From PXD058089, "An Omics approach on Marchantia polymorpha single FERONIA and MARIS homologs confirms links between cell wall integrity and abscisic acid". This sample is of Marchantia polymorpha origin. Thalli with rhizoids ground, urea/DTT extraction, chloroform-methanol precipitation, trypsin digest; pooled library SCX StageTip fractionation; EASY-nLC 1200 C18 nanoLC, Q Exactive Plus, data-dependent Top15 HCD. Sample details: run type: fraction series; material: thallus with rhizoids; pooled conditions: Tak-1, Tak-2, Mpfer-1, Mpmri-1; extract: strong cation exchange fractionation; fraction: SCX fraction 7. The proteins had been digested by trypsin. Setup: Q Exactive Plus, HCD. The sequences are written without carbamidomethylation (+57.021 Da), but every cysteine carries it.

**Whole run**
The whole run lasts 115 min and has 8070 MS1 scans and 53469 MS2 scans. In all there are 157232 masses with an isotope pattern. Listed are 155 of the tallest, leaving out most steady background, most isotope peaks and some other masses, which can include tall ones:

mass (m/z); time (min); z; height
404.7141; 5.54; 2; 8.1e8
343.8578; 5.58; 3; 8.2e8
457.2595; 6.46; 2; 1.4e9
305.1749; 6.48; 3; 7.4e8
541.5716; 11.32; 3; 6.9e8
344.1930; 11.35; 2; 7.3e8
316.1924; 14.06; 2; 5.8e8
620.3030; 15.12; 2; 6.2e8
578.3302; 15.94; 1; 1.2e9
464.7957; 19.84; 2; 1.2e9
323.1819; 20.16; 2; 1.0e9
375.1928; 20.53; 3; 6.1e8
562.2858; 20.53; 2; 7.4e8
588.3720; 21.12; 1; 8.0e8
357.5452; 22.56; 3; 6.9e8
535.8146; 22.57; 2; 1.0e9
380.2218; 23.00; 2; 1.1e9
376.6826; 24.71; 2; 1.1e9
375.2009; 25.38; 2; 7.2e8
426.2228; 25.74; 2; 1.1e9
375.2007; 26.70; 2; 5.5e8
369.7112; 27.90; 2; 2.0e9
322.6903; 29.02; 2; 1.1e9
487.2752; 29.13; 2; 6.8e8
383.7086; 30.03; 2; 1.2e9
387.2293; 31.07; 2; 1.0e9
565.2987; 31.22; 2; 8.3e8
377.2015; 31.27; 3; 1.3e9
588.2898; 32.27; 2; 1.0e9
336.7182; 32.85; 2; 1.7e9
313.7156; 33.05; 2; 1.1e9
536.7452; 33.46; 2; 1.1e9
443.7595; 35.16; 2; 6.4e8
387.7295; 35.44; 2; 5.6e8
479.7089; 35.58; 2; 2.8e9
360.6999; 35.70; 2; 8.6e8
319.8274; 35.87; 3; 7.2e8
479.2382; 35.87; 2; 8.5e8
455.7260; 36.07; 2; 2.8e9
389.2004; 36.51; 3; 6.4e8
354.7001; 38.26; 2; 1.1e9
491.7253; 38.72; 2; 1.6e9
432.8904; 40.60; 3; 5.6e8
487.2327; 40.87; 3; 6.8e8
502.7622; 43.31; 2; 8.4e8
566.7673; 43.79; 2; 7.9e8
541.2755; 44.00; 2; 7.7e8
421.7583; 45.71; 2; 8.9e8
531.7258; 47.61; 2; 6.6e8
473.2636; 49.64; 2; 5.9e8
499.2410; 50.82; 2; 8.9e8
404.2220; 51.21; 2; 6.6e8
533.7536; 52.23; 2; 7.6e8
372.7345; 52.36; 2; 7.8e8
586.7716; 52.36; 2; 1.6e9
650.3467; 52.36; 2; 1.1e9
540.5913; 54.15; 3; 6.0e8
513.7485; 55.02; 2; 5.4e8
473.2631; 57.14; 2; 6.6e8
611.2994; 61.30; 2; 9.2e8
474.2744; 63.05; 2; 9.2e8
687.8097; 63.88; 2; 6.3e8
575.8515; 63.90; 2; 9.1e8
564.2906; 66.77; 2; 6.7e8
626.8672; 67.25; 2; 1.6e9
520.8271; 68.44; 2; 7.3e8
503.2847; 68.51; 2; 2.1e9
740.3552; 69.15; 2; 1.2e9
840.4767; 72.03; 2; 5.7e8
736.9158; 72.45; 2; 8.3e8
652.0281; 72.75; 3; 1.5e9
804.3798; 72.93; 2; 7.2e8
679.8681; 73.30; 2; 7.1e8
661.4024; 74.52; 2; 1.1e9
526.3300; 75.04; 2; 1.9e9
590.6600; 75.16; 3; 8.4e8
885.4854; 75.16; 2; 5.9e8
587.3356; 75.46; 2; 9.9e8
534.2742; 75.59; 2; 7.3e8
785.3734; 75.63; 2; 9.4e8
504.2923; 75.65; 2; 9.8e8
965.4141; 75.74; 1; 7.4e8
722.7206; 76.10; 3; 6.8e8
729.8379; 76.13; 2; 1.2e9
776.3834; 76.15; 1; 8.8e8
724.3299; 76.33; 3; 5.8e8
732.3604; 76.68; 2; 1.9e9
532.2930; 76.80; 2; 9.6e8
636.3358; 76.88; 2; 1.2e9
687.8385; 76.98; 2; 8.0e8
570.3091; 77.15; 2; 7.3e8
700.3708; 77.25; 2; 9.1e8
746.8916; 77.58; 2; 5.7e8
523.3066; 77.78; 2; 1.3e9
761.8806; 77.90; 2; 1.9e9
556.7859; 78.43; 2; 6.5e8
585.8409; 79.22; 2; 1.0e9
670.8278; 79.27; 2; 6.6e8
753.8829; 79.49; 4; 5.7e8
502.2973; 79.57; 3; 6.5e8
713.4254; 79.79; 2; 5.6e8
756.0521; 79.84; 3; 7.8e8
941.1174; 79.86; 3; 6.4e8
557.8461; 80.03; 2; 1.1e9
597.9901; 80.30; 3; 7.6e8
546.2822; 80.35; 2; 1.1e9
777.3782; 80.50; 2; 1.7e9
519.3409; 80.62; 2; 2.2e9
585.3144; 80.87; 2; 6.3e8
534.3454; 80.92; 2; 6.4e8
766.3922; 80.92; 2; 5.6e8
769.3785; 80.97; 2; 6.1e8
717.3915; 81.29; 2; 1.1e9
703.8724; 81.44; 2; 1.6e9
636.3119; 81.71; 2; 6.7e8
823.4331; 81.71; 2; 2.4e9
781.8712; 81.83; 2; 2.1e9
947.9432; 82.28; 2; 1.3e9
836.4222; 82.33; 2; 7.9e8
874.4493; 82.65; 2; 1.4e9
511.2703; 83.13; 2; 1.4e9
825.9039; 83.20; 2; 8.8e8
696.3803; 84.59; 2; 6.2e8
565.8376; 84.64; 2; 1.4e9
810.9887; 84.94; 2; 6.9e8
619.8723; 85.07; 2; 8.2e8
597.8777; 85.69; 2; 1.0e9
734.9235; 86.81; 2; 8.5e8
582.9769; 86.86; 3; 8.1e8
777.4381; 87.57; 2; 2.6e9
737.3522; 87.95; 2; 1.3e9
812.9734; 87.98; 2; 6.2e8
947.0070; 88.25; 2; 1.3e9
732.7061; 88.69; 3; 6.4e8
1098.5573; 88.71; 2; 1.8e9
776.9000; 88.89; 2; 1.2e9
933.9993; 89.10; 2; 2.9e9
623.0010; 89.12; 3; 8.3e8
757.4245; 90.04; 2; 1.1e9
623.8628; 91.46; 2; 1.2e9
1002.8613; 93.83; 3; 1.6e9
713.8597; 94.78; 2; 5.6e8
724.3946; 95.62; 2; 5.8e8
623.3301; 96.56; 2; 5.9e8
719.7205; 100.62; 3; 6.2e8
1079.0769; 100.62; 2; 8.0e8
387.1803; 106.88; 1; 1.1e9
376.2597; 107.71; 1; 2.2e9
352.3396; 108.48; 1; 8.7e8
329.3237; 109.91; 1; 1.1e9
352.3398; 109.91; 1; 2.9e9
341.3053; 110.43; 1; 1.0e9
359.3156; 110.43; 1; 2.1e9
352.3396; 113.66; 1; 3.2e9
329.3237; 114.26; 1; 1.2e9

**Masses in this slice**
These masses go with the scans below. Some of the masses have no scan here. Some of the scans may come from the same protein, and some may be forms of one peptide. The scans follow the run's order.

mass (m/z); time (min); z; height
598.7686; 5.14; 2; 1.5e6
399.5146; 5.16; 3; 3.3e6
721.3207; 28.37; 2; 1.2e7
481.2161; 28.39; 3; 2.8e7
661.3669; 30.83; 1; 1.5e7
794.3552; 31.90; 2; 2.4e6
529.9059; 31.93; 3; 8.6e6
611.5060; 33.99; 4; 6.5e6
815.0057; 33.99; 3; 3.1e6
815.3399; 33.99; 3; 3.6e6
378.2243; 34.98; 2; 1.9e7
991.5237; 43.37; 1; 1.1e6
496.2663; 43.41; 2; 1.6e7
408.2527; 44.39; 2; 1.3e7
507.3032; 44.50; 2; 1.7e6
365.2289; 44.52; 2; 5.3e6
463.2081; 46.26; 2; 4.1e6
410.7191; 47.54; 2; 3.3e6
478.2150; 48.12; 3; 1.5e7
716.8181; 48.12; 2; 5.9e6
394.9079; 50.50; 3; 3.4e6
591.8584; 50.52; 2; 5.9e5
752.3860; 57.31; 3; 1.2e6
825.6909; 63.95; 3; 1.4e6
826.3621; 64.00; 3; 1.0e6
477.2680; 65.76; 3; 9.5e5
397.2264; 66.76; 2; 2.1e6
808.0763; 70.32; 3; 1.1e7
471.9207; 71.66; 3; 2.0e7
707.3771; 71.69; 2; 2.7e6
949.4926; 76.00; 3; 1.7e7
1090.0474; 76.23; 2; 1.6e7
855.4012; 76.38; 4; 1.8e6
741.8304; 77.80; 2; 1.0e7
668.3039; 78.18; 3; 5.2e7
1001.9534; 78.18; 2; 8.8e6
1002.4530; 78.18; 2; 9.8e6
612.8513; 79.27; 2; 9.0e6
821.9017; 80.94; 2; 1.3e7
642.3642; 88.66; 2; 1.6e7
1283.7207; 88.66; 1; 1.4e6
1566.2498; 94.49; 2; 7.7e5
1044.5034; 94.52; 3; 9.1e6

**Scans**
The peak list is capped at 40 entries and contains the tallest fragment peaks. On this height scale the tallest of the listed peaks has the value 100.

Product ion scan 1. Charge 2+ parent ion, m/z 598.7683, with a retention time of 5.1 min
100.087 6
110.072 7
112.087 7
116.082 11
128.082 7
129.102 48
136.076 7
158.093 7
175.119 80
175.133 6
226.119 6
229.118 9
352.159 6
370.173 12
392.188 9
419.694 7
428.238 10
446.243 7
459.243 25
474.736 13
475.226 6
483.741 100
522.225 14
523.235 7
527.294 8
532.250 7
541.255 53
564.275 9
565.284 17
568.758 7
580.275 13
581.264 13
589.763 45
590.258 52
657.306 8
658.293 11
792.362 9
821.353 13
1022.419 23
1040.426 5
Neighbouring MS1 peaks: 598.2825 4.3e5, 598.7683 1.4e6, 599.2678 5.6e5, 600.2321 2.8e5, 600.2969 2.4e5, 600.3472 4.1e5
Ions assigned: 175.119 [y1], 446.243 [y3], 419.694 [y7^2], 483.741 [y8^2], 541.255 [y9^2], 522.225 [b4], 1022.419 [b9], 158.093 [y1-17], 428.238 [y3-18], 657.306 [y6-18], 658.293 [y6-17], 821.353 [y7-17], 474.736 [y8-18^2], 475.226 [y8-17^2], 532.250 [y9-18^2], 589.763 [parent-18^2], 590.258 [parent-17^2], 112.087 [Imm-R-17], 136.076 [Imm-Y]
Sequences that fit:
1. DDKYGGDRDR, 95%
From: ENTH domain-containing protein (Mp_6g02740, A0AAF6BMV9)

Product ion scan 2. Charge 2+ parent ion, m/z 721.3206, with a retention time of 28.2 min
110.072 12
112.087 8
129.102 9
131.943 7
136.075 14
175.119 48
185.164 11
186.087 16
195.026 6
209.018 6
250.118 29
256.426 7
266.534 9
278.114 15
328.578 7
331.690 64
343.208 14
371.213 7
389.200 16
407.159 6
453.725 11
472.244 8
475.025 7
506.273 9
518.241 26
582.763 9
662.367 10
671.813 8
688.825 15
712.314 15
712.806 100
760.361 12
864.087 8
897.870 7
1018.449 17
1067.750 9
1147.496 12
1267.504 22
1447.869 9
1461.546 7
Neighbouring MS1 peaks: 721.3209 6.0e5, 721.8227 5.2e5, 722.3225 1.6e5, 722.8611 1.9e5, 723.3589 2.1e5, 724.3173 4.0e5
Ions assigned: 175.119 [y1], 343.208 [y3], 506.273 [y4], 662.367 [y5], 331.690 [y5^2], 389.200 [y6^2], 453.725 [y7^2], 518.241 [y8^2], 582.763 [y9^2], 278.114 [b2], 407.159 [b3], 1267.504 [b10], 760.361 [y6-17], 1018.449 [y8-17], 1147.496 [y9-17], 250.118 [a2], 712.314 [parent-18^2], 712.806 [parent-17^2], 112.087 [Imm-R-17], 136.075 [Imm-Y]
Sequences that fit:
1. NYEEEDRYPAR, 99%
From: ENTH domain-containing protein (Mp_6g02740, A0AAF6BMV9)

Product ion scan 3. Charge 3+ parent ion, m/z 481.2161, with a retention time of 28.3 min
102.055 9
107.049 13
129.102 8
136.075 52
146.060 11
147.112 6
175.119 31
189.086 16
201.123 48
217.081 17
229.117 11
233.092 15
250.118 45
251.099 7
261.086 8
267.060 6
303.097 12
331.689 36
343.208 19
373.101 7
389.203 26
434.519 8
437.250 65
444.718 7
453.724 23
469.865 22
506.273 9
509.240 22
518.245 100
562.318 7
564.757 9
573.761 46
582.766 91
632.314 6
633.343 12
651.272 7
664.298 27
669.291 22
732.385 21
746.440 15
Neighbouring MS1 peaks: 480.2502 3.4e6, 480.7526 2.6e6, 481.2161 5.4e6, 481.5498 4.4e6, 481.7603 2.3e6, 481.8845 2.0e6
Same neutral mass as scan 2, at another charge and at about the same time. The peaks in common include scan 2's y1, y3, y4, y5^2, y6^2, y7^2, y8^2 and y9^2.
Ions assigned: 175.119 [y1], 343.208 [y3], 506.273 [y4], 331.689 [y5^2], 389.203 [y6^2], 453.724 [y7^2], 518.245 [y8^2], 582.766 [y9^2], 664.298 [y10^2], 444.718 [y7-18^2], 509.240 [y8-18^2], 573.761 [y9-18^2], 261.086 [b2-17], 250.118 [a2], 102.055 [Imm-E], 136.075 [Imm-Y]
Sequences that fit:
1. NYEEEDRYPAR, 99%
From: ENTH domain-containing protein (Mp_6g02740, A0AAF6BMV9)

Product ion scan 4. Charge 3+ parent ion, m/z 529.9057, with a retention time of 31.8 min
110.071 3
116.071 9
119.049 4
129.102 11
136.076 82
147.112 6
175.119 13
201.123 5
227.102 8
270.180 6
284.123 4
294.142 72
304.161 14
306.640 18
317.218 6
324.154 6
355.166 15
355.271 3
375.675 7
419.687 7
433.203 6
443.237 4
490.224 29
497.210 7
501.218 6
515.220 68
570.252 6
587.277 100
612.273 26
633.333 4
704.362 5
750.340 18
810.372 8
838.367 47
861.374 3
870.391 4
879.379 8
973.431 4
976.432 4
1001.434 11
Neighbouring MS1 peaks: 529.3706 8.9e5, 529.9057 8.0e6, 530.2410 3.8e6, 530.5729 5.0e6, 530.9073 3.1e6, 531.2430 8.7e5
Ions assigned: 175.119 [y1], 304.161 [y2], 433.203 [y3], 490.224 [y4], 587.277 [y5], 294.142 [y5^2], 750.340 [y6], 375.675 [y6^2], 879.379 [y7], 976.432 [y8], 515.220 [b5], 612.273 [b6], 306.640 [b6^2], 355.166 [b7^2], 838.367 [b8], 419.687 [b8^2], 1001.434 [b9], 501.218 [b9^2], 570.252 [y5-17], 861.374 [y7-18], 497.210 [b5-18], 810.372 [a8], 973.431 [a9], 227.102 [internal-PE], 284.123 [internal-PGE], 324.154 [internal-PPE], 136.076 [Imm-Y]
Sequences that fit:
1. ADRGDPPEYPGEER, 99%
From: ENTH domain-containing protein (Mp_6g02740, A0AAF6BMV9)

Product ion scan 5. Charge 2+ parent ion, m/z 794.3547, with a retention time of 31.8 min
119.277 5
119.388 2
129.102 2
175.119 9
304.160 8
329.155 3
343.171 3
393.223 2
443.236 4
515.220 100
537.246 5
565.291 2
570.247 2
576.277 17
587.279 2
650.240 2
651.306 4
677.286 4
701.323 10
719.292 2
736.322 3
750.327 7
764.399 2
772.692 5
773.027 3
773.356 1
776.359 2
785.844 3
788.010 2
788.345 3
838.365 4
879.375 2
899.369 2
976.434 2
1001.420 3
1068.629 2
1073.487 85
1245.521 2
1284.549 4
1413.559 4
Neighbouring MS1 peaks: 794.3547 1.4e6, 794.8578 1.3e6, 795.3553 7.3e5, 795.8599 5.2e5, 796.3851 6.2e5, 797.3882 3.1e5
Same neutral mass as scan 4, in a different charge state and at about the same time. Recurring here: that scan's b5, b8, b9, y1, y2, y5, y7 and y8.
Ions assigned: 175.119 [y1], 304.160 [y2], 587.279 [y5], 879.375 [y7], 976.434 [y8], 1073.487 [y9], 537.246 [y9^2], 1245.521 [y11], 701.323 [y12^2], 343.171 [b3], 515.220 [b5], 838.365 [b8], 1001.420 [b9], 1284.549 [b12], 570.247 [y5-17], 785.844 [parent-17^2], 329.155 [internal-DRG]
Sequences that fit:
1. ADRGDPPEYPGEER, 99%
From: ENTH domain-containing protein (Mp_6g02740, A0AAF6BMV9)

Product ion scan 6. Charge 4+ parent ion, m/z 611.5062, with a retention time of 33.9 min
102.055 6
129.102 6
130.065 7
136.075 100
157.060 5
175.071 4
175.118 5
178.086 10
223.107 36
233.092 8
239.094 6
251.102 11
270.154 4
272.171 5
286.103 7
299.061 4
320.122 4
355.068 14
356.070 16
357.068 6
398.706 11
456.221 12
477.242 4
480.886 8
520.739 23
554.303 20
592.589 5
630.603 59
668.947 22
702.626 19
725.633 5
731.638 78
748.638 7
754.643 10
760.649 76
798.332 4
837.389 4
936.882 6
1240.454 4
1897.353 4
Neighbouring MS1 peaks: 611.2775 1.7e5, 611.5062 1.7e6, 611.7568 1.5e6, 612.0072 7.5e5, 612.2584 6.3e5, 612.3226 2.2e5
Ions assigned: 175.118 [y1], 477.242 [y5], 398.706 [y7^2], 456.221 [y8^2], 520.739 [y9^2], 480.886 [y12^3], 592.589 [y15^3], 630.603 [y17^3], 668.947 [y18^3], 702.626 [y19^3], 731.638 [y20^3], 760.649 [y21^3], 251.102 [b2], 798.332 [y14-17^2], 936.882 [y17-17^2], 233.092 [b2-18], 320.122 [b3-18], 223.107 [a2], 157.060 [internal-SS-18], 175.071 [internal-SS], 102.055 [Imm-E], 136.075 [Imm-Y]
Sequences that fit:
1. YSSTDGGYGDREDEDRYGASSR, 98%
From: ENTH domain-containing protein (Mp_6g02740, A0AAF6BMV9)

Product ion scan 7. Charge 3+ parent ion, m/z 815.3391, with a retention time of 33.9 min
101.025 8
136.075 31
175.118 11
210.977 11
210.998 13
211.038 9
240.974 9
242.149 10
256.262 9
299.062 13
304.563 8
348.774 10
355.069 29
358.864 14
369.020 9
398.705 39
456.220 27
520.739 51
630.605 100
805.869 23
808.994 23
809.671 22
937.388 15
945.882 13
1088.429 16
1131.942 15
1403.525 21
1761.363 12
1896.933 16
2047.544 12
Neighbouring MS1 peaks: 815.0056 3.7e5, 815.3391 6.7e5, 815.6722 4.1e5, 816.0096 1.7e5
Ions assigned: 175.118 [y1], 398.705 [y7^2], 456.220 [y8^2], 520.739 [y9^2], 1403.525 [b13], 1088.429 [y20-17^2], 1131.942 [y21-17^2], 808.994 [parent-18^3], 136.075 [Imm-Y]
Sequences that fit:
1. YSSTDGGYGDREDEDRYGASSR as its M+1 isotope, 60%
From: ENTH domain-containing protein (Mp_6g02740, A0AAF6BMV9), if the peptide is right

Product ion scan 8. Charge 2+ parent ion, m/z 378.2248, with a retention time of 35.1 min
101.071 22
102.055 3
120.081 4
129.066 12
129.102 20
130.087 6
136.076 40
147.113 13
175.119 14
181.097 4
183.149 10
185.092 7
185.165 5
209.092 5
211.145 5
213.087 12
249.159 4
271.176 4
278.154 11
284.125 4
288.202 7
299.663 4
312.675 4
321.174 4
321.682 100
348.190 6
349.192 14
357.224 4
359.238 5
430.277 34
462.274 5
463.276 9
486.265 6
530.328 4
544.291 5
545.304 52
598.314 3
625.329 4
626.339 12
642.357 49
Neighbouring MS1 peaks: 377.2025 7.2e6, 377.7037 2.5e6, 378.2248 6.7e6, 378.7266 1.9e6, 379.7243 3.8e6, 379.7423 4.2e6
Ions assigned: 175.119 [y1], 288.202 [y2], 359.238 [y3], 430.277 [y4], 545.304 [y5], 642.357 [y6], 321.682 [y6^2], 211.145 [b2], 271.176 [y2-17], 625.329 [y6-17], 312.675 [y6-18^2], 183.149 [a2], 185.092 [internal-PD-28], 213.087 [internal-PD], 284.125 [internal-PDA]
Sequences that fit:
1. IPDAALR, 99%
From: Carbohydrate kinase PfkB domain-containing protein (AXG93_4182s1310, A0A176VFG3)

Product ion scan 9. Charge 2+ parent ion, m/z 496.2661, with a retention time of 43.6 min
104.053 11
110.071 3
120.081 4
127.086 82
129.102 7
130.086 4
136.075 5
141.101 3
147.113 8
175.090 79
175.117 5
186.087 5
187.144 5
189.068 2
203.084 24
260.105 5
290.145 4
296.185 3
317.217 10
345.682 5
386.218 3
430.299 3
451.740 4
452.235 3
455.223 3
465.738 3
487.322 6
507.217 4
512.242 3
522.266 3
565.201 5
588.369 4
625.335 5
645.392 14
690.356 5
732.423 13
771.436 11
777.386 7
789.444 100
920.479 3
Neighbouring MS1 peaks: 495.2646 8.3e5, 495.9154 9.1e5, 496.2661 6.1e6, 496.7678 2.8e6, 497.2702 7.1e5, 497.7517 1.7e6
Ions assigned: 147.113 [y1], 317.217 [y3], 430.299 [y4], 487.322 [y5], 588.369 [y6], 645.392 [y7], 732.423 [y8], 789.444 [y9], 920.479 [y10], 203.084 [b2], 260.105 [b3], 129.102 [y1-18], 130.086 [y1-17], 771.436 [y9-18], 386.218 [y9-18^2], 451.740 [y10-18^2], 452.235 [y10-17^2], 175.090 [a2], 189.068 [internal-MG], 104.053 [Imm-M]
Sequences that fit:
1. AMGSGTGLGLK, 99%
From: ENTH domain-containing protein (Mp_6g02740, A0AAF6BMV9)

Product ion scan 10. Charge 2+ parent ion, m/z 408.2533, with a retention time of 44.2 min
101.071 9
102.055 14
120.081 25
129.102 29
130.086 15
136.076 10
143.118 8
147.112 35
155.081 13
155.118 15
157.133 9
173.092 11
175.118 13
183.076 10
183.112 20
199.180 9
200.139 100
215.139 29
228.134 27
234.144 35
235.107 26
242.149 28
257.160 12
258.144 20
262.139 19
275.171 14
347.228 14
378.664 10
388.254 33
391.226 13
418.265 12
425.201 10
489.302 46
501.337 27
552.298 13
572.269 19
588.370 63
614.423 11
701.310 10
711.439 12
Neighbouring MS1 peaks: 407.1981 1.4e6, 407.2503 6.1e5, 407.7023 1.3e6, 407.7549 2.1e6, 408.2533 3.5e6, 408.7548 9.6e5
Ions assigned: 147.112 [y1], 234.144 [y2], 347.228 [y3], 418.265 [y4], 489.302 [y5], 588.370 [y6], 228.134 [b2], 129.102 [y1-18], 130.086 [y1-17], 200.139 [a2], 242.149 [internal-VAA]
Sequences that fit:
1. NLVAAISK, 98%
From: Glycosyltransferase (AXG93_3042s1000, A0A176VSQ1)

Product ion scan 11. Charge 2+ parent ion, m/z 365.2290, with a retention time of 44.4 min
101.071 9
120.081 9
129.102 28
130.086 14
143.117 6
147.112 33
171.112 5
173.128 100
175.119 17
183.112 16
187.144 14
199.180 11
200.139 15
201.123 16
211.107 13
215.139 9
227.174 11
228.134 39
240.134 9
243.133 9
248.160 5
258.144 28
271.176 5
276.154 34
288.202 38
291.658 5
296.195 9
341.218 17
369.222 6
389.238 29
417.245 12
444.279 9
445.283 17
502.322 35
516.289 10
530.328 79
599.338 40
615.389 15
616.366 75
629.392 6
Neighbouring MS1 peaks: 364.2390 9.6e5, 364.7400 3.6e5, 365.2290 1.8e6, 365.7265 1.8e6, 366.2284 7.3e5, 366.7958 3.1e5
Ions assigned: 147.112 [y1], 276.154 [y2], 389.238 [y3], 616.366 [y6], 227.174 [b2], 341.218 [b4], 129.102 [y1-18], 130.086 [y1-17], 258.144 [y2-18], 599.338 [y6-17], 199.180 [a2], 228.134 [internal-IGG]
Sequences that fit:
1. IIGGLEK, 70%
2. LLGGLEK, 5%
Mass alone cannot separate the I and L versions.
From: AAA+ ATPase domain-containing protein (Mp_3g02030, A0AAF6AWH5), if the peptide is right

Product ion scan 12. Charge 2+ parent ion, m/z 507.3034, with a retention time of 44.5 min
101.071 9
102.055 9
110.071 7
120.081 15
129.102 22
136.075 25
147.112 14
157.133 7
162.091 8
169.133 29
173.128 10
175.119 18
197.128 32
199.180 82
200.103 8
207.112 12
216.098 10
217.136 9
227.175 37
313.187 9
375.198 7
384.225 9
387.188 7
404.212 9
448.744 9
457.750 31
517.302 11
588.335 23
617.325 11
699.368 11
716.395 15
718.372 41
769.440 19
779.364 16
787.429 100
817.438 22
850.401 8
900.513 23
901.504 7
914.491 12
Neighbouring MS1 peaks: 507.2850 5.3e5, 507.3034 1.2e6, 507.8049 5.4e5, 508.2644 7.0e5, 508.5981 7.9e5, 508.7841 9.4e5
Ions assigned: 147.112 [y1], 404.212 [y3], 517.302 [y4], 588.335 [y5], 716.395 [y6], 787.429 [y7], 900.513 [y8], 227.175 [b2], 129.102 [y1-18], 387.188 [y3-17], 699.368 [y6-17], 199.180 [a2], 200.103 [internal-AQ], 313.187 [internal-LAQ], 384.225 [internal-LAQA], 101.071 [Imm-Q], 102.055 [Imm-E]
Sequences that fit:
1. ILAQALQEK, 99%
From: Uncharacterized protein (AXG93_2752s1900, A0A176VTR3)

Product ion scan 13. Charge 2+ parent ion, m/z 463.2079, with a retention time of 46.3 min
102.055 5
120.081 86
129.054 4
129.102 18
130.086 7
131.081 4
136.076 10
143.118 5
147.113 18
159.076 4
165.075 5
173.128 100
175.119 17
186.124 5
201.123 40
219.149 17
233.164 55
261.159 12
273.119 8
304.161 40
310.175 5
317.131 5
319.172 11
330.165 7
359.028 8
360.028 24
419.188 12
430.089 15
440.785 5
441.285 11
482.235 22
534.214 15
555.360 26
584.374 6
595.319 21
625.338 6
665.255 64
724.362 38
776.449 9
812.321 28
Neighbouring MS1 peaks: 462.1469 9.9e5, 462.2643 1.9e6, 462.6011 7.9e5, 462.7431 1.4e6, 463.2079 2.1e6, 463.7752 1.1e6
Ions assigned: 175.119 [y1], 304.161 [y2], 419.188 [y3], 534.214 [y4], 665.255 [y5], 812.321 [y6], 261.159 [b2], 233.164 [a2], 102.055 [Imm-E], 120.081 [Imm-F]
Sequences that fit:
1. LFMDDER, 99%
From: Glycosyltransferase (AXG93_3042s1000, A0A176VSQ1)
Likely also present: SLELYSGR, 2+, precursor 462.74. Ions: 201.123 [b2], 319.172 [y3], 330.165 [b3], 482.235 [y4], 595.319 [y5], 724.362 [y6]

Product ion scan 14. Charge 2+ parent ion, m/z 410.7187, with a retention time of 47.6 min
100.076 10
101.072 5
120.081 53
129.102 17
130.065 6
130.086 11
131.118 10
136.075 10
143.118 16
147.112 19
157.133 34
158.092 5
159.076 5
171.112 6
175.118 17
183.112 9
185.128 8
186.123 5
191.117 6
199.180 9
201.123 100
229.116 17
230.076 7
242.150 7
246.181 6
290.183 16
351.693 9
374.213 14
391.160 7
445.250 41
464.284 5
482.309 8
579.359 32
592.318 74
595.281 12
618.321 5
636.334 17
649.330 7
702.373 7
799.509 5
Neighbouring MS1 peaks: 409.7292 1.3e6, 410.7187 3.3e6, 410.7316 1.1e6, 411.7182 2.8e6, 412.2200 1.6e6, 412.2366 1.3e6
Ions assigned: 175.118 [y1], 374.213 [y3], 445.250 [y4], 592.318 [y5], 229.116 [b2], 158.092 [y1-17], 201.123 [a2], 101.072 [Imm-Q], 120.081 [Imm-F]
Sequences that fit:
1. DLFAQAR, 95%
From: AAA+ ATPase domain-containing protein (Mp_3g02030, A0AAF6AWH5)

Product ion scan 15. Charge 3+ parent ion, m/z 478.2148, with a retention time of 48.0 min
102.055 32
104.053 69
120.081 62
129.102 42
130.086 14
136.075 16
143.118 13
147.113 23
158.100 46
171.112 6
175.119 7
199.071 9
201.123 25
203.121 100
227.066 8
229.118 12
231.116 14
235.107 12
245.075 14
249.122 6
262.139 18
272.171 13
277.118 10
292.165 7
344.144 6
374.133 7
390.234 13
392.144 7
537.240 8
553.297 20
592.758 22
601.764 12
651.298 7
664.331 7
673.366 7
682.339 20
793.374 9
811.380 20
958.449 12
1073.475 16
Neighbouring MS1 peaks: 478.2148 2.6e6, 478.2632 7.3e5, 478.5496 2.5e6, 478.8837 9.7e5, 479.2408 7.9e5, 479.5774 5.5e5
Ions assigned: 147.113 [y1], 262.139 [y2], 390.234 [y3], 553.297 [y4], 682.339 [y5], 811.380 [y6], 958.449 [y7], 1073.475 [y8], 537.240 [y8^2], 601.764 [y9^2], 651.298 [y10^2], 231.116 [b2], 129.102 [y1-18], 130.086 [y1-17], 664.331 [y5-18], 793.374 [y6-18], 592.758 [y9-18^2], 203.121 [a2], 201.123 [internal-VE-28], 227.066 [internal-ED-18], 229.118 [internal-VE], 245.075 [internal-ED], 249.122 [internal-FE-28], 277.118 [internal-FE], 292.165 [internal-YK], 344.144 [internal-VED], 374.133 [internal-EDF-18], 392.144 [internal-EDF], 102.055 [Imm-E], 104.053 [Imm-M], 120.081 [Imm-F], 136.075 [Imm-Y]
Sequences that fit:
1. MVEDFEEYKDK, 99%
From: Glycosyltransferase (AXG93_3042s1000, A0A176VSQ1)

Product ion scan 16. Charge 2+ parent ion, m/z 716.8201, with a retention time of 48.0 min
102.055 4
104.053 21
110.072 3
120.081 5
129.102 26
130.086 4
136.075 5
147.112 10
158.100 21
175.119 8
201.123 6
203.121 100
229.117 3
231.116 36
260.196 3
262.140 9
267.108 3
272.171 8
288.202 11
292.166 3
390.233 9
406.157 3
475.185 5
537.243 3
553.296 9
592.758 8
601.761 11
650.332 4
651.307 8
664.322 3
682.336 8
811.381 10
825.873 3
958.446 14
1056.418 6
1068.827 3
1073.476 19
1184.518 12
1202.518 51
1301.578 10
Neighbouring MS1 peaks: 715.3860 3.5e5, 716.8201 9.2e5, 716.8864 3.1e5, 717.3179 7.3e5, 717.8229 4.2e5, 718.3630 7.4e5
The same neutral mass as scan 15, in a different charge state and at about the same time. The peaks in common include that scan's y3, y4, y5, y6, y7, y8, y8^2 and y9^2.
Ions assigned: 147.112 [y1], 262.140 [y2], 390.233 [y3], 553.296 [y4], 682.336 [y5], 811.381 [y6], 958.446 [y7], 1073.476 [y8], 537.243 [y8^2], 1202.518 [y9], 601.761 [y9^2], 1301.578 [y10], 231.116 [b2], 475.185 [b4], 129.102 [y1-18], 130.086 [y1-17], 664.322 [y5-18], 1184.518 [y9-18], 592.758 [y9-18^2], 203.121 [a2], 201.123 [internal-VE-28], 229.117 [internal-VE], 292.166 [internal-YK], 406.157 [internal-FEE], 102.055 [Imm-E], 104.053 [Imm-M], 120.081 [Imm-F], 136.075 [Imm-Y]
Sequences that fit:
1. MVEDFEEYKDK, 99%
From: Glycosyltransferase (AXG93_3042s1000, A0A176VSQ1)

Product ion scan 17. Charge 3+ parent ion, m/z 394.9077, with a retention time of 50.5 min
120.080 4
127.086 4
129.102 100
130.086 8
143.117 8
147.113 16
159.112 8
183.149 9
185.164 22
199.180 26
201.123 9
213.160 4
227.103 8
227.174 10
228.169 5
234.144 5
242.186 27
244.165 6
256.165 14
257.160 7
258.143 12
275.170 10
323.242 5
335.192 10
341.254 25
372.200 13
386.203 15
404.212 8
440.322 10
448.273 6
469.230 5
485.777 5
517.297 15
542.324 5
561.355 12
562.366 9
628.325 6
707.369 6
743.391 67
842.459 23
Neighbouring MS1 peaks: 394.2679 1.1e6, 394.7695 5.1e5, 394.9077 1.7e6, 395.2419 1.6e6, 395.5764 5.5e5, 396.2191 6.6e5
Ions assigned: 147.113 [y1], 275.170 [y2], 404.212 [y3], 517.297 [y4], 743.391 [y6], 372.200 [y6^2], 842.459 [y7], 485.777 [y8^2], 542.324 [y9^2], 213.160 [b2], 341.254 [b3], 440.322 [b4], 129.102 [y1-18], 130.086 [y1-17], 257.160 [y2-18], 258.143 [y2-17], 386.203 [y3-18], 628.325 [y5-18], 323.242 [b3-18], 185.164 [a2], 227.103 [internal-PE], 228.169 [internal-KV], 242.186 [internal-LK], 469.230 [internal-PEIE]
Sequences that fit:
1. VLKVPEIEQK, 99%
From: ENTH domain-containing protein (Mp_6g02740, A0AAF6BMV9)

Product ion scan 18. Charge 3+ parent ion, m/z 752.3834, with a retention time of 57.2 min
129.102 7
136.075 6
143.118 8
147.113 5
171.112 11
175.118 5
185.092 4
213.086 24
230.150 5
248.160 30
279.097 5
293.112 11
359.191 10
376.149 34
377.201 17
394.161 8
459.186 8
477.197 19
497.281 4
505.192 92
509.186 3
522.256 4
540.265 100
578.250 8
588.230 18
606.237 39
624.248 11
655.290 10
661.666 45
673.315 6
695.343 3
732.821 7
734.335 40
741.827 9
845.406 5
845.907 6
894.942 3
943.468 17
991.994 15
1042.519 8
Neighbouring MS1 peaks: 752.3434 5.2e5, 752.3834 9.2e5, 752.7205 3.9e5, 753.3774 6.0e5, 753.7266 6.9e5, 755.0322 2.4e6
Ions assigned: 175.118 [y1], 845.406 [y16^2], 894.942 [y17^2], 943.468 [y18^2], 991.994 [y19^2], 661.666 [y19^3], 1042.519 [y20^2], 695.343 [y20^3], 171.112 [b2], 143.118 [a2], 845.907 [y16^2 isotope]
Sequences that fit:
1. AVTPPVTISTRPSDDSNNGVAR as its M+1 isotope, 90%
From: Uncharacterized protein (AXG93_2752s1900, A0A176VTR3)

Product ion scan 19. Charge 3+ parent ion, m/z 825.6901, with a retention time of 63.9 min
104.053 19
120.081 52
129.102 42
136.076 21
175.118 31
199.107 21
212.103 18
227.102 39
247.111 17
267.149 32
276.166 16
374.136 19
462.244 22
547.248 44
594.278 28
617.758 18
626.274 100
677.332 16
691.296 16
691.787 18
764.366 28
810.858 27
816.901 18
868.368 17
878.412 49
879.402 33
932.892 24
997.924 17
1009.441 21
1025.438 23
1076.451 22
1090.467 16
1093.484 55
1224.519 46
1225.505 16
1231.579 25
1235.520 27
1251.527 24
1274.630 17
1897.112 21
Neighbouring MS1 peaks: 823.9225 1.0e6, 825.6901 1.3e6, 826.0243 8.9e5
Ions assigned: 175.118 [y1], 276.166 [y2], 462.244 [y3], 677.332 [y5], 764.366 [y6], 878.412 [y7], 1025.438 [y8], 1251.527 [y10], 626.274 [y10^2], 691.787 [y11^2], 212.103 [b2], 879.402 [b8], 1093.484 [b10], 547.248 [b10^2], 1224.519 [b11], 617.758 [y10-17^2], 1009.441 [y17-17^2], 1076.451 [b10-17], 199.107 [internal-PE-28], 227.102 [internal-PE], 374.136 [internal-PEM(ox)], 104.053 [Imm-M]
Sequences that fit:
1. NPNDLHSTVDMPEM(ox)NSSQWTR, 99%
From: 1-phosphatidylinositol 4-kinase (AXG93_3911s1470, A0A176W4S3)

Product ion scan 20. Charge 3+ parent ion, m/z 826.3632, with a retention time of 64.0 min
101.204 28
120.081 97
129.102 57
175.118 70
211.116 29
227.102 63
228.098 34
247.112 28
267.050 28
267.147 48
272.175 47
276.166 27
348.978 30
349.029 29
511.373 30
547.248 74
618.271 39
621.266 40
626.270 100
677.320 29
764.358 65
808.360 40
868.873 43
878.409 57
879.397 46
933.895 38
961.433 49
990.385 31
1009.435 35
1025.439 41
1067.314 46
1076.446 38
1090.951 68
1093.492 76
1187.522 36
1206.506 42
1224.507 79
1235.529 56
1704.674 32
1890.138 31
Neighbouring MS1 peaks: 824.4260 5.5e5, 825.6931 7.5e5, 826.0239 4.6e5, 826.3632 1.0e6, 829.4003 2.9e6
Ions assigned: 175.118 [y1], 276.166 [y2], 764.358 [y6], 878.409 [y7], 1009.435 [y8], 1235.529 [y10], 618.271 [y10^2], 879.397 [b8], 1093.492 [b10], 547.248 [b10^2], 961.433 [b9-17], 1076.446 [b10-17]
Sequences that fit:
1. NPNDLHSTVDM(ox)PEMNSSQWTR as its M+2 isotope, 80%
2. NPNDLHSTVDMPEM(ox)NSSQWTR as its M+2 isotope, 10%
The peaks do not settle the modification site.
From: 1-phosphatidylinositol 4-kinase (AXG93_3911s1470, A0A176W4S3)

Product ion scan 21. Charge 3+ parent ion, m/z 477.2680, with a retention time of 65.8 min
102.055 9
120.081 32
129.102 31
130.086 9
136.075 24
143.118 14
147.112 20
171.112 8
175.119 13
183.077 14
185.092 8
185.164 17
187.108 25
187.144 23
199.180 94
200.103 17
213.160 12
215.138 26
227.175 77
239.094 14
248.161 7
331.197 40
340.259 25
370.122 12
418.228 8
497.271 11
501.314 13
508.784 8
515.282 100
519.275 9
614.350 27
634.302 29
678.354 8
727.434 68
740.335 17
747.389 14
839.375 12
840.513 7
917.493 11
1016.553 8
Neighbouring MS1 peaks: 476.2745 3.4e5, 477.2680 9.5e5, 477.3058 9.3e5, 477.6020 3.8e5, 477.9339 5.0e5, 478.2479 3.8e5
Ions assigned: 147.112 [y1], 519.275 [y4], 634.302 [y5], 747.389 [y6], 917.493 [y8], 1016.553 [y9], 508.784 [y9^2], 200.103 [b2], 129.102 [y1-18], 130.086 [y1-17], 183.077 [b2-17], 102.055 [Imm-E]
Sequences that fit:
1. AQTLVGLLN(deam)DKEK, 99%
From: ENTH domain-containing protein (Mp_6g02740, A0AAF6BMV9)

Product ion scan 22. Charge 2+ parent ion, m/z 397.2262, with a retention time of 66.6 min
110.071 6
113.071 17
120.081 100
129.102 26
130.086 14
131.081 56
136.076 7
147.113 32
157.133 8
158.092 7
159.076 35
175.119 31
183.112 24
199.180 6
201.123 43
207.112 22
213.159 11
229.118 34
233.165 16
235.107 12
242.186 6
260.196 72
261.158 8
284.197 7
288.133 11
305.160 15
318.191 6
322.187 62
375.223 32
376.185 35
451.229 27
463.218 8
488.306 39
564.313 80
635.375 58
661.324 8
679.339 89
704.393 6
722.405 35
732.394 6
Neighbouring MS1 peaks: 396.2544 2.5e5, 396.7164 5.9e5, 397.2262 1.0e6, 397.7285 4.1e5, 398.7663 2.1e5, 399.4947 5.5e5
Ions assigned: 147.113 [y1], 260.196 [y2], 375.223 [y3], 488.306 [y4], 635.375 [y5], 318.191 [y5^2], 722.405 [y6], 159.076 [b2], 129.102 [y1-18], 130.086 [y1-17], 242.186 [y2-18], 704.393 [y6-18], 288.133 [b3-18], 131.081 [a2], 201.123 [internal-LD-28], 207.112 [internal-SF-28], 229.118 [internal-LD], 233.165 [internal-FL-28], 235.107 [internal-SF], 261.158 [internal-FL], 376.185 [internal-FLD], 463.218 [internal-SFLD], 120.081 [Imm-F]
Sequences that fit:
1. ASFLDLK, 98%
From: ATP-dependent RNA helicase (AXG93_115s1090, A0A176W5V2)

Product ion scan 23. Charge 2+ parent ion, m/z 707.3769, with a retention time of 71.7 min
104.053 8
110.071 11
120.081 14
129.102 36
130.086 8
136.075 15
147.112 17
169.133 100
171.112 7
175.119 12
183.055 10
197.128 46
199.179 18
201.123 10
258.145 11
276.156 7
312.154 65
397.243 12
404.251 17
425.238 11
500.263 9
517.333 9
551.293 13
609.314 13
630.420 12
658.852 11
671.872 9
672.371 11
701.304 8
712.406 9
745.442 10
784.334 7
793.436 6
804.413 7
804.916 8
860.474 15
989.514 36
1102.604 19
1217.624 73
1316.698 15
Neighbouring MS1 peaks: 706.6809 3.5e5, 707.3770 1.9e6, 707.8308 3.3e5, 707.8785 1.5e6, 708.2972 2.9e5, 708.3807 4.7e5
Ions assigned: 147.112 [y1], 276.156 [y2], 404.251 [y3], 517.333 [y4], 630.420 [y5], 745.442 [y6], 860.474 [y7], 989.514 [y8], 1102.604 [y9], 1217.624 [y10], 609.314 [y10^2], 1316.698 [y11], 658.852 [y11^2], 197.128 [b2], 312.154 [b3], 425.238 [b4], 784.334 [b7], 129.102 [y1-18], 130.086 [y1-17], 258.145 [y2-18], 169.133 [a2], 397.243 [a4]
Sequences that fit:
1. PVDIEDDLLKEK, 99%
From: AAA+ ATPase domain-containing protein (AXG93_4324s1190, A0A176W1N3)

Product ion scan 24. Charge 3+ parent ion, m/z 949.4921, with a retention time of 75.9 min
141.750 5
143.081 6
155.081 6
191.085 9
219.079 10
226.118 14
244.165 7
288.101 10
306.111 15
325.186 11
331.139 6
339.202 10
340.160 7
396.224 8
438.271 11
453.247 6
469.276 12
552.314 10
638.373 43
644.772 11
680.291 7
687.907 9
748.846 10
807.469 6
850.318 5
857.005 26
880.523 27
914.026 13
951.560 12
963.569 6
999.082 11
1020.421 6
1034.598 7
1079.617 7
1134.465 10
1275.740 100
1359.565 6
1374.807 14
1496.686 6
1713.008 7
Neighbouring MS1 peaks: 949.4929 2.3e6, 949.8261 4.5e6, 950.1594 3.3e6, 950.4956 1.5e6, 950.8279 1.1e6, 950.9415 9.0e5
Ions assigned: 244.165 [y2], 469.276 [y4], 880.523 [y8], 951.560 [y9], 1079.617 [y10], 1275.740 [y12], 638.373 [y12^2], 1374.807 [y13], 687.907 [y13^2], 1713.008 [y17], 857.005 [y17^2], 914.026 [y18^2], 963.569 [y19^2], 999.082 [y20^2], 1034.598 [y21^2], 219.079 [b2], 306.111 [b3], 850.318 [b9], 1020.421 [b11], 1134.465 [b12], 1359.565 [b15], 288.101 [b3-18], 191.085 [a2], 143.081 [internal-AA], 155.081 [internal-PG], 226.118 [internal-PQ], 325.186 [internal-PVQ], 339.202 [internal-PGAI], 340.160 [internal-NPGA], 396.224 [internal-PVQA], 438.271 [internal-PGAIV]
Sequences that fit:
1. SMSMGGNNAAVNPGAIVPVQAPVSKPQPK, 99%
From: ENTH domain-containing protein (Mp_6g02740, A0AAF6BMV9)

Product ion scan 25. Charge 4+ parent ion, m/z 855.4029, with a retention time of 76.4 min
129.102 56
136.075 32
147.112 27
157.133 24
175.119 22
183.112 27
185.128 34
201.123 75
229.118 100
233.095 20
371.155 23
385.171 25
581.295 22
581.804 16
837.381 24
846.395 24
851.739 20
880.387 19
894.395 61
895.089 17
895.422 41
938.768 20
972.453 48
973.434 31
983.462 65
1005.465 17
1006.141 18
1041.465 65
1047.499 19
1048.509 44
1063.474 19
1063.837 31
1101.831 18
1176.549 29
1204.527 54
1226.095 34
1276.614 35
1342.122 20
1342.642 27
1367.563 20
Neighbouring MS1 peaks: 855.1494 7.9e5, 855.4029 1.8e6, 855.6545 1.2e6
Ions assigned: 147.112 [y1], 1048.509 [y9], 581.295 [y10^2], 1276.614 [y11], 983.462 [y17^2], 1047.499 [y18^2], 1176.549 [y20^2], 1226.095 [y21^2], 1342.122 [y23^2], 895.089 [y23^3], 938.768 [y24^3], 972.453 [y25^3], 1005.465 [y26^3], 1101.831 [y29^3], 229.118 [b2], 129.102 [y1-18], 385.171 [b4-18], 201.123 [a2], 233.095 [internal-TM], 136.075 [Imm-Y], 895.422 [y23^3 isotope]
Sequences that fit:
1. IDSSVTMMTVEEKPDVTYNDIGGCKEQIEK as its M+2 isotope, 90%
From: AAA+ ATPase domain-containing protein (AXG93_4324s1190, A0A176W1N3)

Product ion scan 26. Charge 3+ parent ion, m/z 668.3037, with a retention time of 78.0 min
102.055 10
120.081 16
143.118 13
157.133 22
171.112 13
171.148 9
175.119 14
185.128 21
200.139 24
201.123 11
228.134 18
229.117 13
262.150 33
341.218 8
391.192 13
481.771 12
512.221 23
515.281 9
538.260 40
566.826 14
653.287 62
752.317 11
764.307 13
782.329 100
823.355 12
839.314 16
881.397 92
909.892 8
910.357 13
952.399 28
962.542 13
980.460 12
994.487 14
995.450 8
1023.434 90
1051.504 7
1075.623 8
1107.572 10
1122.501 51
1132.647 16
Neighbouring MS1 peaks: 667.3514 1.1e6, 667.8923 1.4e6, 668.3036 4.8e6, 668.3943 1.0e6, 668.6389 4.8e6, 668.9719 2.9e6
Ions assigned: 175.119 [y1], 262.150 [y2], 391.192 [y3], 538.260 [y4], 653.287 [y5], 782.329 [y6], 881.397 [y7], 980.460 [y8], 1051.504 [y9], 909.892 [y16^2], 185.128 [b2], 752.317 [b7], 823.355 [b8], 952.399 [b9], 1023.434 [b10], 512.221 [b10^2], 1122.501 [b11], 157.133 [a2], 143.118 [internal-AV-28], 171.112 [internal-AV], 201.123 [internal-VE-28], 229.117 [internal-VE], 102.055 [Imm-E], 120.081 [Imm-F]
Sequences that fit:
1. LAEGDHEAEAVVEDFESR, 99%
From: Glycosyltransferase (AXG93_3042s1000, A0A176VSQ1)

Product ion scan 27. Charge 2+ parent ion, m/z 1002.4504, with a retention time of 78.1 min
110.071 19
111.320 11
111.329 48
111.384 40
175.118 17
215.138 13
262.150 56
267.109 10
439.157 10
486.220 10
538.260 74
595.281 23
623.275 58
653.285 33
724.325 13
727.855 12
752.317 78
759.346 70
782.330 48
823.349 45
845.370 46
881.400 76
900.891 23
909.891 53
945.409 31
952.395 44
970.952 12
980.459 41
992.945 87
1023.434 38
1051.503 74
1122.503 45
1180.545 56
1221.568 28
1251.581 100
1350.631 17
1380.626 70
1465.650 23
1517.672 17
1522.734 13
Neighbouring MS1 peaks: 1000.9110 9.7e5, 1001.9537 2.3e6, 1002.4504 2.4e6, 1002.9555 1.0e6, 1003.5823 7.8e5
Ions assigned: 175.118 [y1], 262.150 [y2], 538.260 [y4], 653.285 [y5], 782.330 [y6], 881.400 [y7], 980.459 [y8], 1051.503 [y9], 1180.545 [y10], 1251.581 [y11], 1380.626 [y12], 1517.672 [y13], 759.346 [y13^2], 845.370 [y15^2], 909.891 [y16^2], 945.409 [y17^2], 486.220 [b5], 623.275 [b6], 752.317 [b7], 823.349 [b8], 952.395 [b9], 1023.434 [b10], 1122.503 [b11], 1221.568 [b12], 1465.650 [b14], 900.891 [y16-18^2], 724.325 [b14-18^2], 595.281 [a6], 992.945 [parent-18^2], 267.109 [internal-HE], 439.157 [internal-EGDH], 110.071 [Imm-H]
Sequences that fit:
1. LAEGDHEAEAVVEDFESR as its M+1 isotope, 99%
From: Glycosyltransferase (AXG93_3042s1000, A0A176VSQ1)

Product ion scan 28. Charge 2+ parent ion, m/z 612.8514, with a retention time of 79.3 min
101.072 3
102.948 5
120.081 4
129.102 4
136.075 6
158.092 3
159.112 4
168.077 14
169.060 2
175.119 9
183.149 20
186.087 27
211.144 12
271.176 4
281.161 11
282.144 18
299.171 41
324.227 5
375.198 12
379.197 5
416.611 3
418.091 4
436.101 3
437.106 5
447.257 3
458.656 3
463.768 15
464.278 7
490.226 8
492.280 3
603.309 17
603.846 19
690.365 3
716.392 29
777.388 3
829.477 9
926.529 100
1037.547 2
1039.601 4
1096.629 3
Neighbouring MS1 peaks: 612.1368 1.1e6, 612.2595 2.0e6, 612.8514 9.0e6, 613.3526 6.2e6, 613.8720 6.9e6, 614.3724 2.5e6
Ions assigned: 175.119 [y1], 375.198 [y3], 490.226 [y4], 603.309 [y5], 716.392 [y6], 829.477 [y7], 926.529 [y8], 463.768 [y8^2], 1096.629 [y10], 186.087 [b2], 299.171 [b3], 168.077 [b2-18], 169.060 [b2-17], 281.161 [b3-18], 282.144 [b3-17], 379.197 [b4-17], 492.280 [b5-17], 101.072 [a1], 158.092 [a2], 271.176 [a3], 603.846 [parent-18^2], 183.149 [internal-LP-28], 211.144 [internal-LP], 324.227 [internal-LPI]
Sequences that fit:
1. QGLPIIIDAER, 99%
From: Carbohydrate kinase PfkB domain-containing protein (AXG93_4182s1310, A0A176VFG3)

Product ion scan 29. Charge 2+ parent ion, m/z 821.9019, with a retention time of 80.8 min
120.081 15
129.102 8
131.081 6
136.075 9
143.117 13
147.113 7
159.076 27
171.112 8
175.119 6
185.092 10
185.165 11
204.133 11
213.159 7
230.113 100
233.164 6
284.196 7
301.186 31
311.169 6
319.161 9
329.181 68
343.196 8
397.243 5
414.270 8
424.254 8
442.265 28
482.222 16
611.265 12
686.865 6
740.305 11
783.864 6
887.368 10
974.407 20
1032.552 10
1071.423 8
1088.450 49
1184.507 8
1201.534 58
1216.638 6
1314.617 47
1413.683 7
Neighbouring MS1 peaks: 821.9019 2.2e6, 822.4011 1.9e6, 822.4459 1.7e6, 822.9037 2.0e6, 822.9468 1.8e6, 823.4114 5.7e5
Ions assigned: 147.113 [y1], 204.133 [y2], 319.161 [y3], 482.222 [y4], 611.265 [y5], 740.305 [y6], 887.368 [y7], 974.407 [y8], 1088.450 [y9], 1201.534 [y10], 1314.617 [y11], 1413.683 [y12], 159.076 [b2], 230.113 [b3], 329.181 [b4], 442.265 [b5], 129.102 [y1-18], 1071.423 [y9-17], 1184.507 [y10-17], 311.169 [b4-18], 424.254 [b5-18], 131.081 [a2], 301.186 [a4], 414.270 [a5], 143.117 [internal-AV-28], 171.112 [internal-AV], 185.165 [internal-VI-28], 213.159 [internal-VI], 284.196 [internal-AVI], 120.081 [Imm-F], 136.075 [Imm-Y]
Sequences that fit:
1. SAAVIINSFEEYDGK, 99%
From: Glycosyltransferase (AXG93_3042s1000, A0A176VSQ1)

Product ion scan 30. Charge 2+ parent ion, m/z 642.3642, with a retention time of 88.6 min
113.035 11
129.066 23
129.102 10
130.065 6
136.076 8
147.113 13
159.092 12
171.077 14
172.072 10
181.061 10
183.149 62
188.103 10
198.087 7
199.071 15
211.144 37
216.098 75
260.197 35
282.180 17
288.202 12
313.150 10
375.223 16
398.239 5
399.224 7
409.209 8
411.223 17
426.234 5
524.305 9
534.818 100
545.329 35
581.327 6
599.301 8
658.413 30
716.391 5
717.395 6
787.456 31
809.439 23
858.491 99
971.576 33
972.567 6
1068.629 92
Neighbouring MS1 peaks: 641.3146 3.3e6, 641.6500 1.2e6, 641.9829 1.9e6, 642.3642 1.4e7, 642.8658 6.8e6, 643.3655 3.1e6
Ions assigned: 147.113 [y1], 260.197 [y2], 375.223 [y3], 545.329 [y5], 658.413 [y6], 787.456 [y7], 858.491 [y8], 971.576 [y9], 1068.629 [y10], 534.818 [y10^2], 216.098 [b2], 313.150 [b3], 426.234 [b4], 129.102 [y1-18], 198.087 [b2-18], 199.071 [b2-17], 409.209 [b4-17], 188.103 [a2], 398.239 [a4], 183.149 [internal-PL-28], 211.144 [internal-PL], 282.180 [internal-PLA], 399.224 [internal-LGID], 411.223 [internal-PLAE], 524.305 [internal-PLAEL], 581.327 [internal-PLAELG]
Sequences that fit:
1. TNPLAELGIDLK, 99%
From: ENTH domain-containing protein (Mp_6g02740, A0AAF6BMV9)

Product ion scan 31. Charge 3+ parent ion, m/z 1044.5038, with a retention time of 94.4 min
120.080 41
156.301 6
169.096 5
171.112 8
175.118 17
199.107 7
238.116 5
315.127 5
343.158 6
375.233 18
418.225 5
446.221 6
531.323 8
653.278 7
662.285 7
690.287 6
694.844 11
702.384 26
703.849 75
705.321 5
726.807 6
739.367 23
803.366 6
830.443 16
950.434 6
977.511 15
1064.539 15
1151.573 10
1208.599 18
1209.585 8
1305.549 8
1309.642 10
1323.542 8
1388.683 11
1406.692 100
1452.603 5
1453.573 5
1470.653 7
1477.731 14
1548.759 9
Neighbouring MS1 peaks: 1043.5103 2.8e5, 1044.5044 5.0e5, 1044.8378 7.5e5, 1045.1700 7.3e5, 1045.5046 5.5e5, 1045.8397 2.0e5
Ions assigned: 175.118 [y1], 375.233 [y3], 531.323 [y5], 702.384 [y7], 830.443 [y8], 977.511 [y9], 1064.539 [y10], 1151.573 [y11], 1208.599 [y12], 1309.642 [y13], 1406.692 [y14], 703.849 [y14^2], 1477.731 [y15], 739.367 [y15^2], 1548.759 [y16], 446.221 [b5], 690.287 [b7], 803.366 [b8], 950.434 [b9], 1388.683 [y14-18], 694.844 [y14-18^2], 315.127 [b4-18], 1305.549 [b13-18], 1452.603 [b14-18], 418.225 [a5], 169.096 [internal-AP], 171.112 [internal-GI], 199.107 [internal-PT], 343.158 [internal-PTGS], 120.080 [Imm-F]
Sequences that fit:
1. STSGIEDLFGDNSFLAAPTGSSFQGNGVTVR, 99%
From: ENTH domain-containing protein (Mp_6g02740, A0AAF6BMV9)

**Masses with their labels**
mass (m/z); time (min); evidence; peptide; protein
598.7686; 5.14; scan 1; DDKYGGDRDR; ENTH domain-containing protein (A0AAF6BMV9)
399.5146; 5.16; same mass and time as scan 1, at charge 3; DDKYGGDRDR; ENTH domain-containing protein (A0AAF6BMV9)
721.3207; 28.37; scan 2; NYEEEDRYPAR; ENTH domain-containing protein (A0AAF6BMV9)
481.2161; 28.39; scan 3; NYEEEDRYPAR; ENTH domain-containing protein (A0AAF6BMV9)
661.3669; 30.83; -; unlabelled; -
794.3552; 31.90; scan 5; ADRGDPPEYPGEER; ENTH domain-containing protein (A0AAF6BMV9)
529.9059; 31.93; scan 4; ADRGDPPEYPGEER; ENTH domain-containing protein (A0AAF6BMV9)
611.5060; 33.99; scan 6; YSSTDGGYGDREDEDRYGASSR; ENTH domain-containing protein (A0AAF6BMV9)
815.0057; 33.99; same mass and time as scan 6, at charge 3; YSSTDGGYGDREDEDRYGASSR; ENTH domain-containing protein (A0AAF6BMV9)
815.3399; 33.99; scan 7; YSSTDGGYGDREDEDRYGASSR as its M+1 isotope (uncertain); ENTH domain-containing protein (A0AAF6BMV9), if the peptide is right
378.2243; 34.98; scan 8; IPDAALR; Carbohydrate kinase PfkB domain-containing protein (A0A176VFG3)
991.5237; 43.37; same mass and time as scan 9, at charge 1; AMGSGTGLGLK; ENTH domain-containing protein (A0AAF6BMV9)
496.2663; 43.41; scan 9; AMGSGTGLGLK; ENTH domain-containing protein (A0AAF6BMV9)
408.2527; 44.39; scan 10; NLVAAISK; Glycosyltransferase (A0A176VSQ1)
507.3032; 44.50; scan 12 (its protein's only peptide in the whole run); ILAQALQEK; Uncharacterized protein (A0A176VTR3) (rests on one peptide)
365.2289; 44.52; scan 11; IIGGLEK (uncertain); AAA+ ATPase domain-containing protein (A0AAF6AWH5), if the peptide is right
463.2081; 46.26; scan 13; LFMDDER; Glycosyltransferase (A0A176VSQ1)
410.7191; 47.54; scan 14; DLFAQAR; AAA+ ATPase domain-containing protein (A0AAF6AWH5)
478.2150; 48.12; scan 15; MVEDFEEYKDK; Glycosyltransferase (A0A176VSQ1)
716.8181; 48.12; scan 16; MVEDFEEYKDK; Glycosyltransferase (A0A176VSQ1)
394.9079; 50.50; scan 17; VLKVPEIEQK; ENTH domain-containing protein (A0AAF6BMV9)
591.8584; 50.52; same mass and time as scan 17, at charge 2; VLKVPEIEQK; ENTH domain-containing protein (A0AAF6BMV9)
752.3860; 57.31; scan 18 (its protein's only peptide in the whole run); AVTPPVTISTRPSDDSNNGVAR as its M+1 isotope; Uncharacterized protein (A0A176VTR3) (rests on one peptide)
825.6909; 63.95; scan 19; NPNDLHSTVDMPEM(ox)NSSQWTR; 1-phosphatidylinositol 4-kinase (A0A176W4S3)
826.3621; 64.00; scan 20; NPNDLHSTVDM(ox)PEMNSSQWTR as its M+2 isotope (site uncertain); 1-phosphatidylinositol 4-kinase (A0A176W4S3)
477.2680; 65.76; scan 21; AQTLVGLLN(deam)DKEK; ENTH domain-containing protein (A0AAF6BMV9)
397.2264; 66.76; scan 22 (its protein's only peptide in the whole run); ASFLDLK; ATP-dependent RNA helicase (A0A176W5V2) (rests on one peptide)
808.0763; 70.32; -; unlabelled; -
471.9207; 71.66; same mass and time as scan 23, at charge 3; PVDIEDDLLKEK; AAA+ ATPase domain-containing protein (A0A176W1N3)
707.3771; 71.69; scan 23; PVDIEDDLLKEK; AAA+ ATPase domain-containing protein (A0A176W1N3)
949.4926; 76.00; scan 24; SMSMGGNNAAVNPGAIVPVQAPVSKPQPK; ENTH domain-containing protein (A0AAF6BMV9)
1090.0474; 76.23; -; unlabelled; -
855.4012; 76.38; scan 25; IDSSVTMMTVEEKPDVTYNDIGGCKEQIEK as its M+2 isotope; AAA+ ATPase domain-containing protein (A0A176W1N3)
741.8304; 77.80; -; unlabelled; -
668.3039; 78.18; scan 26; LAEGDHEAEAVVEDFESR; Glycosyltransferase (A0A176VSQ1)
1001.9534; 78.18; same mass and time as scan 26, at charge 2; LAEGDHEAEAVVEDFESR; Glycosyltransferase (A0A176VSQ1)
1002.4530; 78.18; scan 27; LAEGDHEAEAVVEDFESR as its M+1 isotope; Glycosyltransferase (A0A176VSQ1)
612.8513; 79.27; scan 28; QGLPIIIDAER; Carbohydrate kinase PfkB domain-containing protein (A0A176VFG3)
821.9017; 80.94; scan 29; SAAVIINSFEEYDGK; Glycosyltransferase (A0A176VSQ1)
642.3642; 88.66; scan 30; TNPLAELGIDLK; ENTH domain-containing protein (A0AAF6BMV9)
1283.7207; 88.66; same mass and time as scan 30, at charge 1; TNPLAELGIDLK; ENTH domain-containing protein (A0AAF6BMV9)
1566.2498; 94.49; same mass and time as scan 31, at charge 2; STSGIEDLFGDNSFLAAPTGSSFQGNGVTVR; ENTH domain-containing protein (A0AAF6BMV9)
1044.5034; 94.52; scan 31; STSGIEDLFGDNSFLAAPTGSSFQGNGVTVR; ENTH domain-containing protein (A0AAF6BMV9)

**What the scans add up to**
- Scans 1, 2, 3, 4, 5, 6, 9, 17, 21, 24, 30 and 31: 10 peptides of ENTH domain-containing protein (Mp_6g02740, A0AAF6BMV9). These scans cover residues 22-31, 135-147, 176-197, 238-247, 283-293, 300-313, 414-444, 622-650, 677-688 and 711-721 of its 863 residues. Scan 7 may belong here too.
- Scans 8 and 28: 2 peptides of Carbohydrate kinase PfkB domain-containing protein (AXG93_4182s1310, A0A176VFG3). These scans cover residues 272-278 and 288-298 of its 527 residues.
- Scans 10, 13, 15, 16, 26, 27 and 29: 5 peptides of Glycosyltransferase (AXG93_3042s1000, A0A176VSQ1). These scans cover residues 86-96, 199-213, 330-347, 438-444 and 475-482 of its 491 residues.
- Scans 12 and 18: 2 peptides of Uncharacterized protein (AXG93_2752s1900, A0A176VTR3). These scans cover residues 416-424 and 572-593 of its 735 residues.
- Scans 23 and 25: 2 peptides of AAA+ ATPase domain-containing protein (AXG93_4324s1190, A0A176W1N3). These scans cover residues 2-13 and 150-179 of its 426 residues.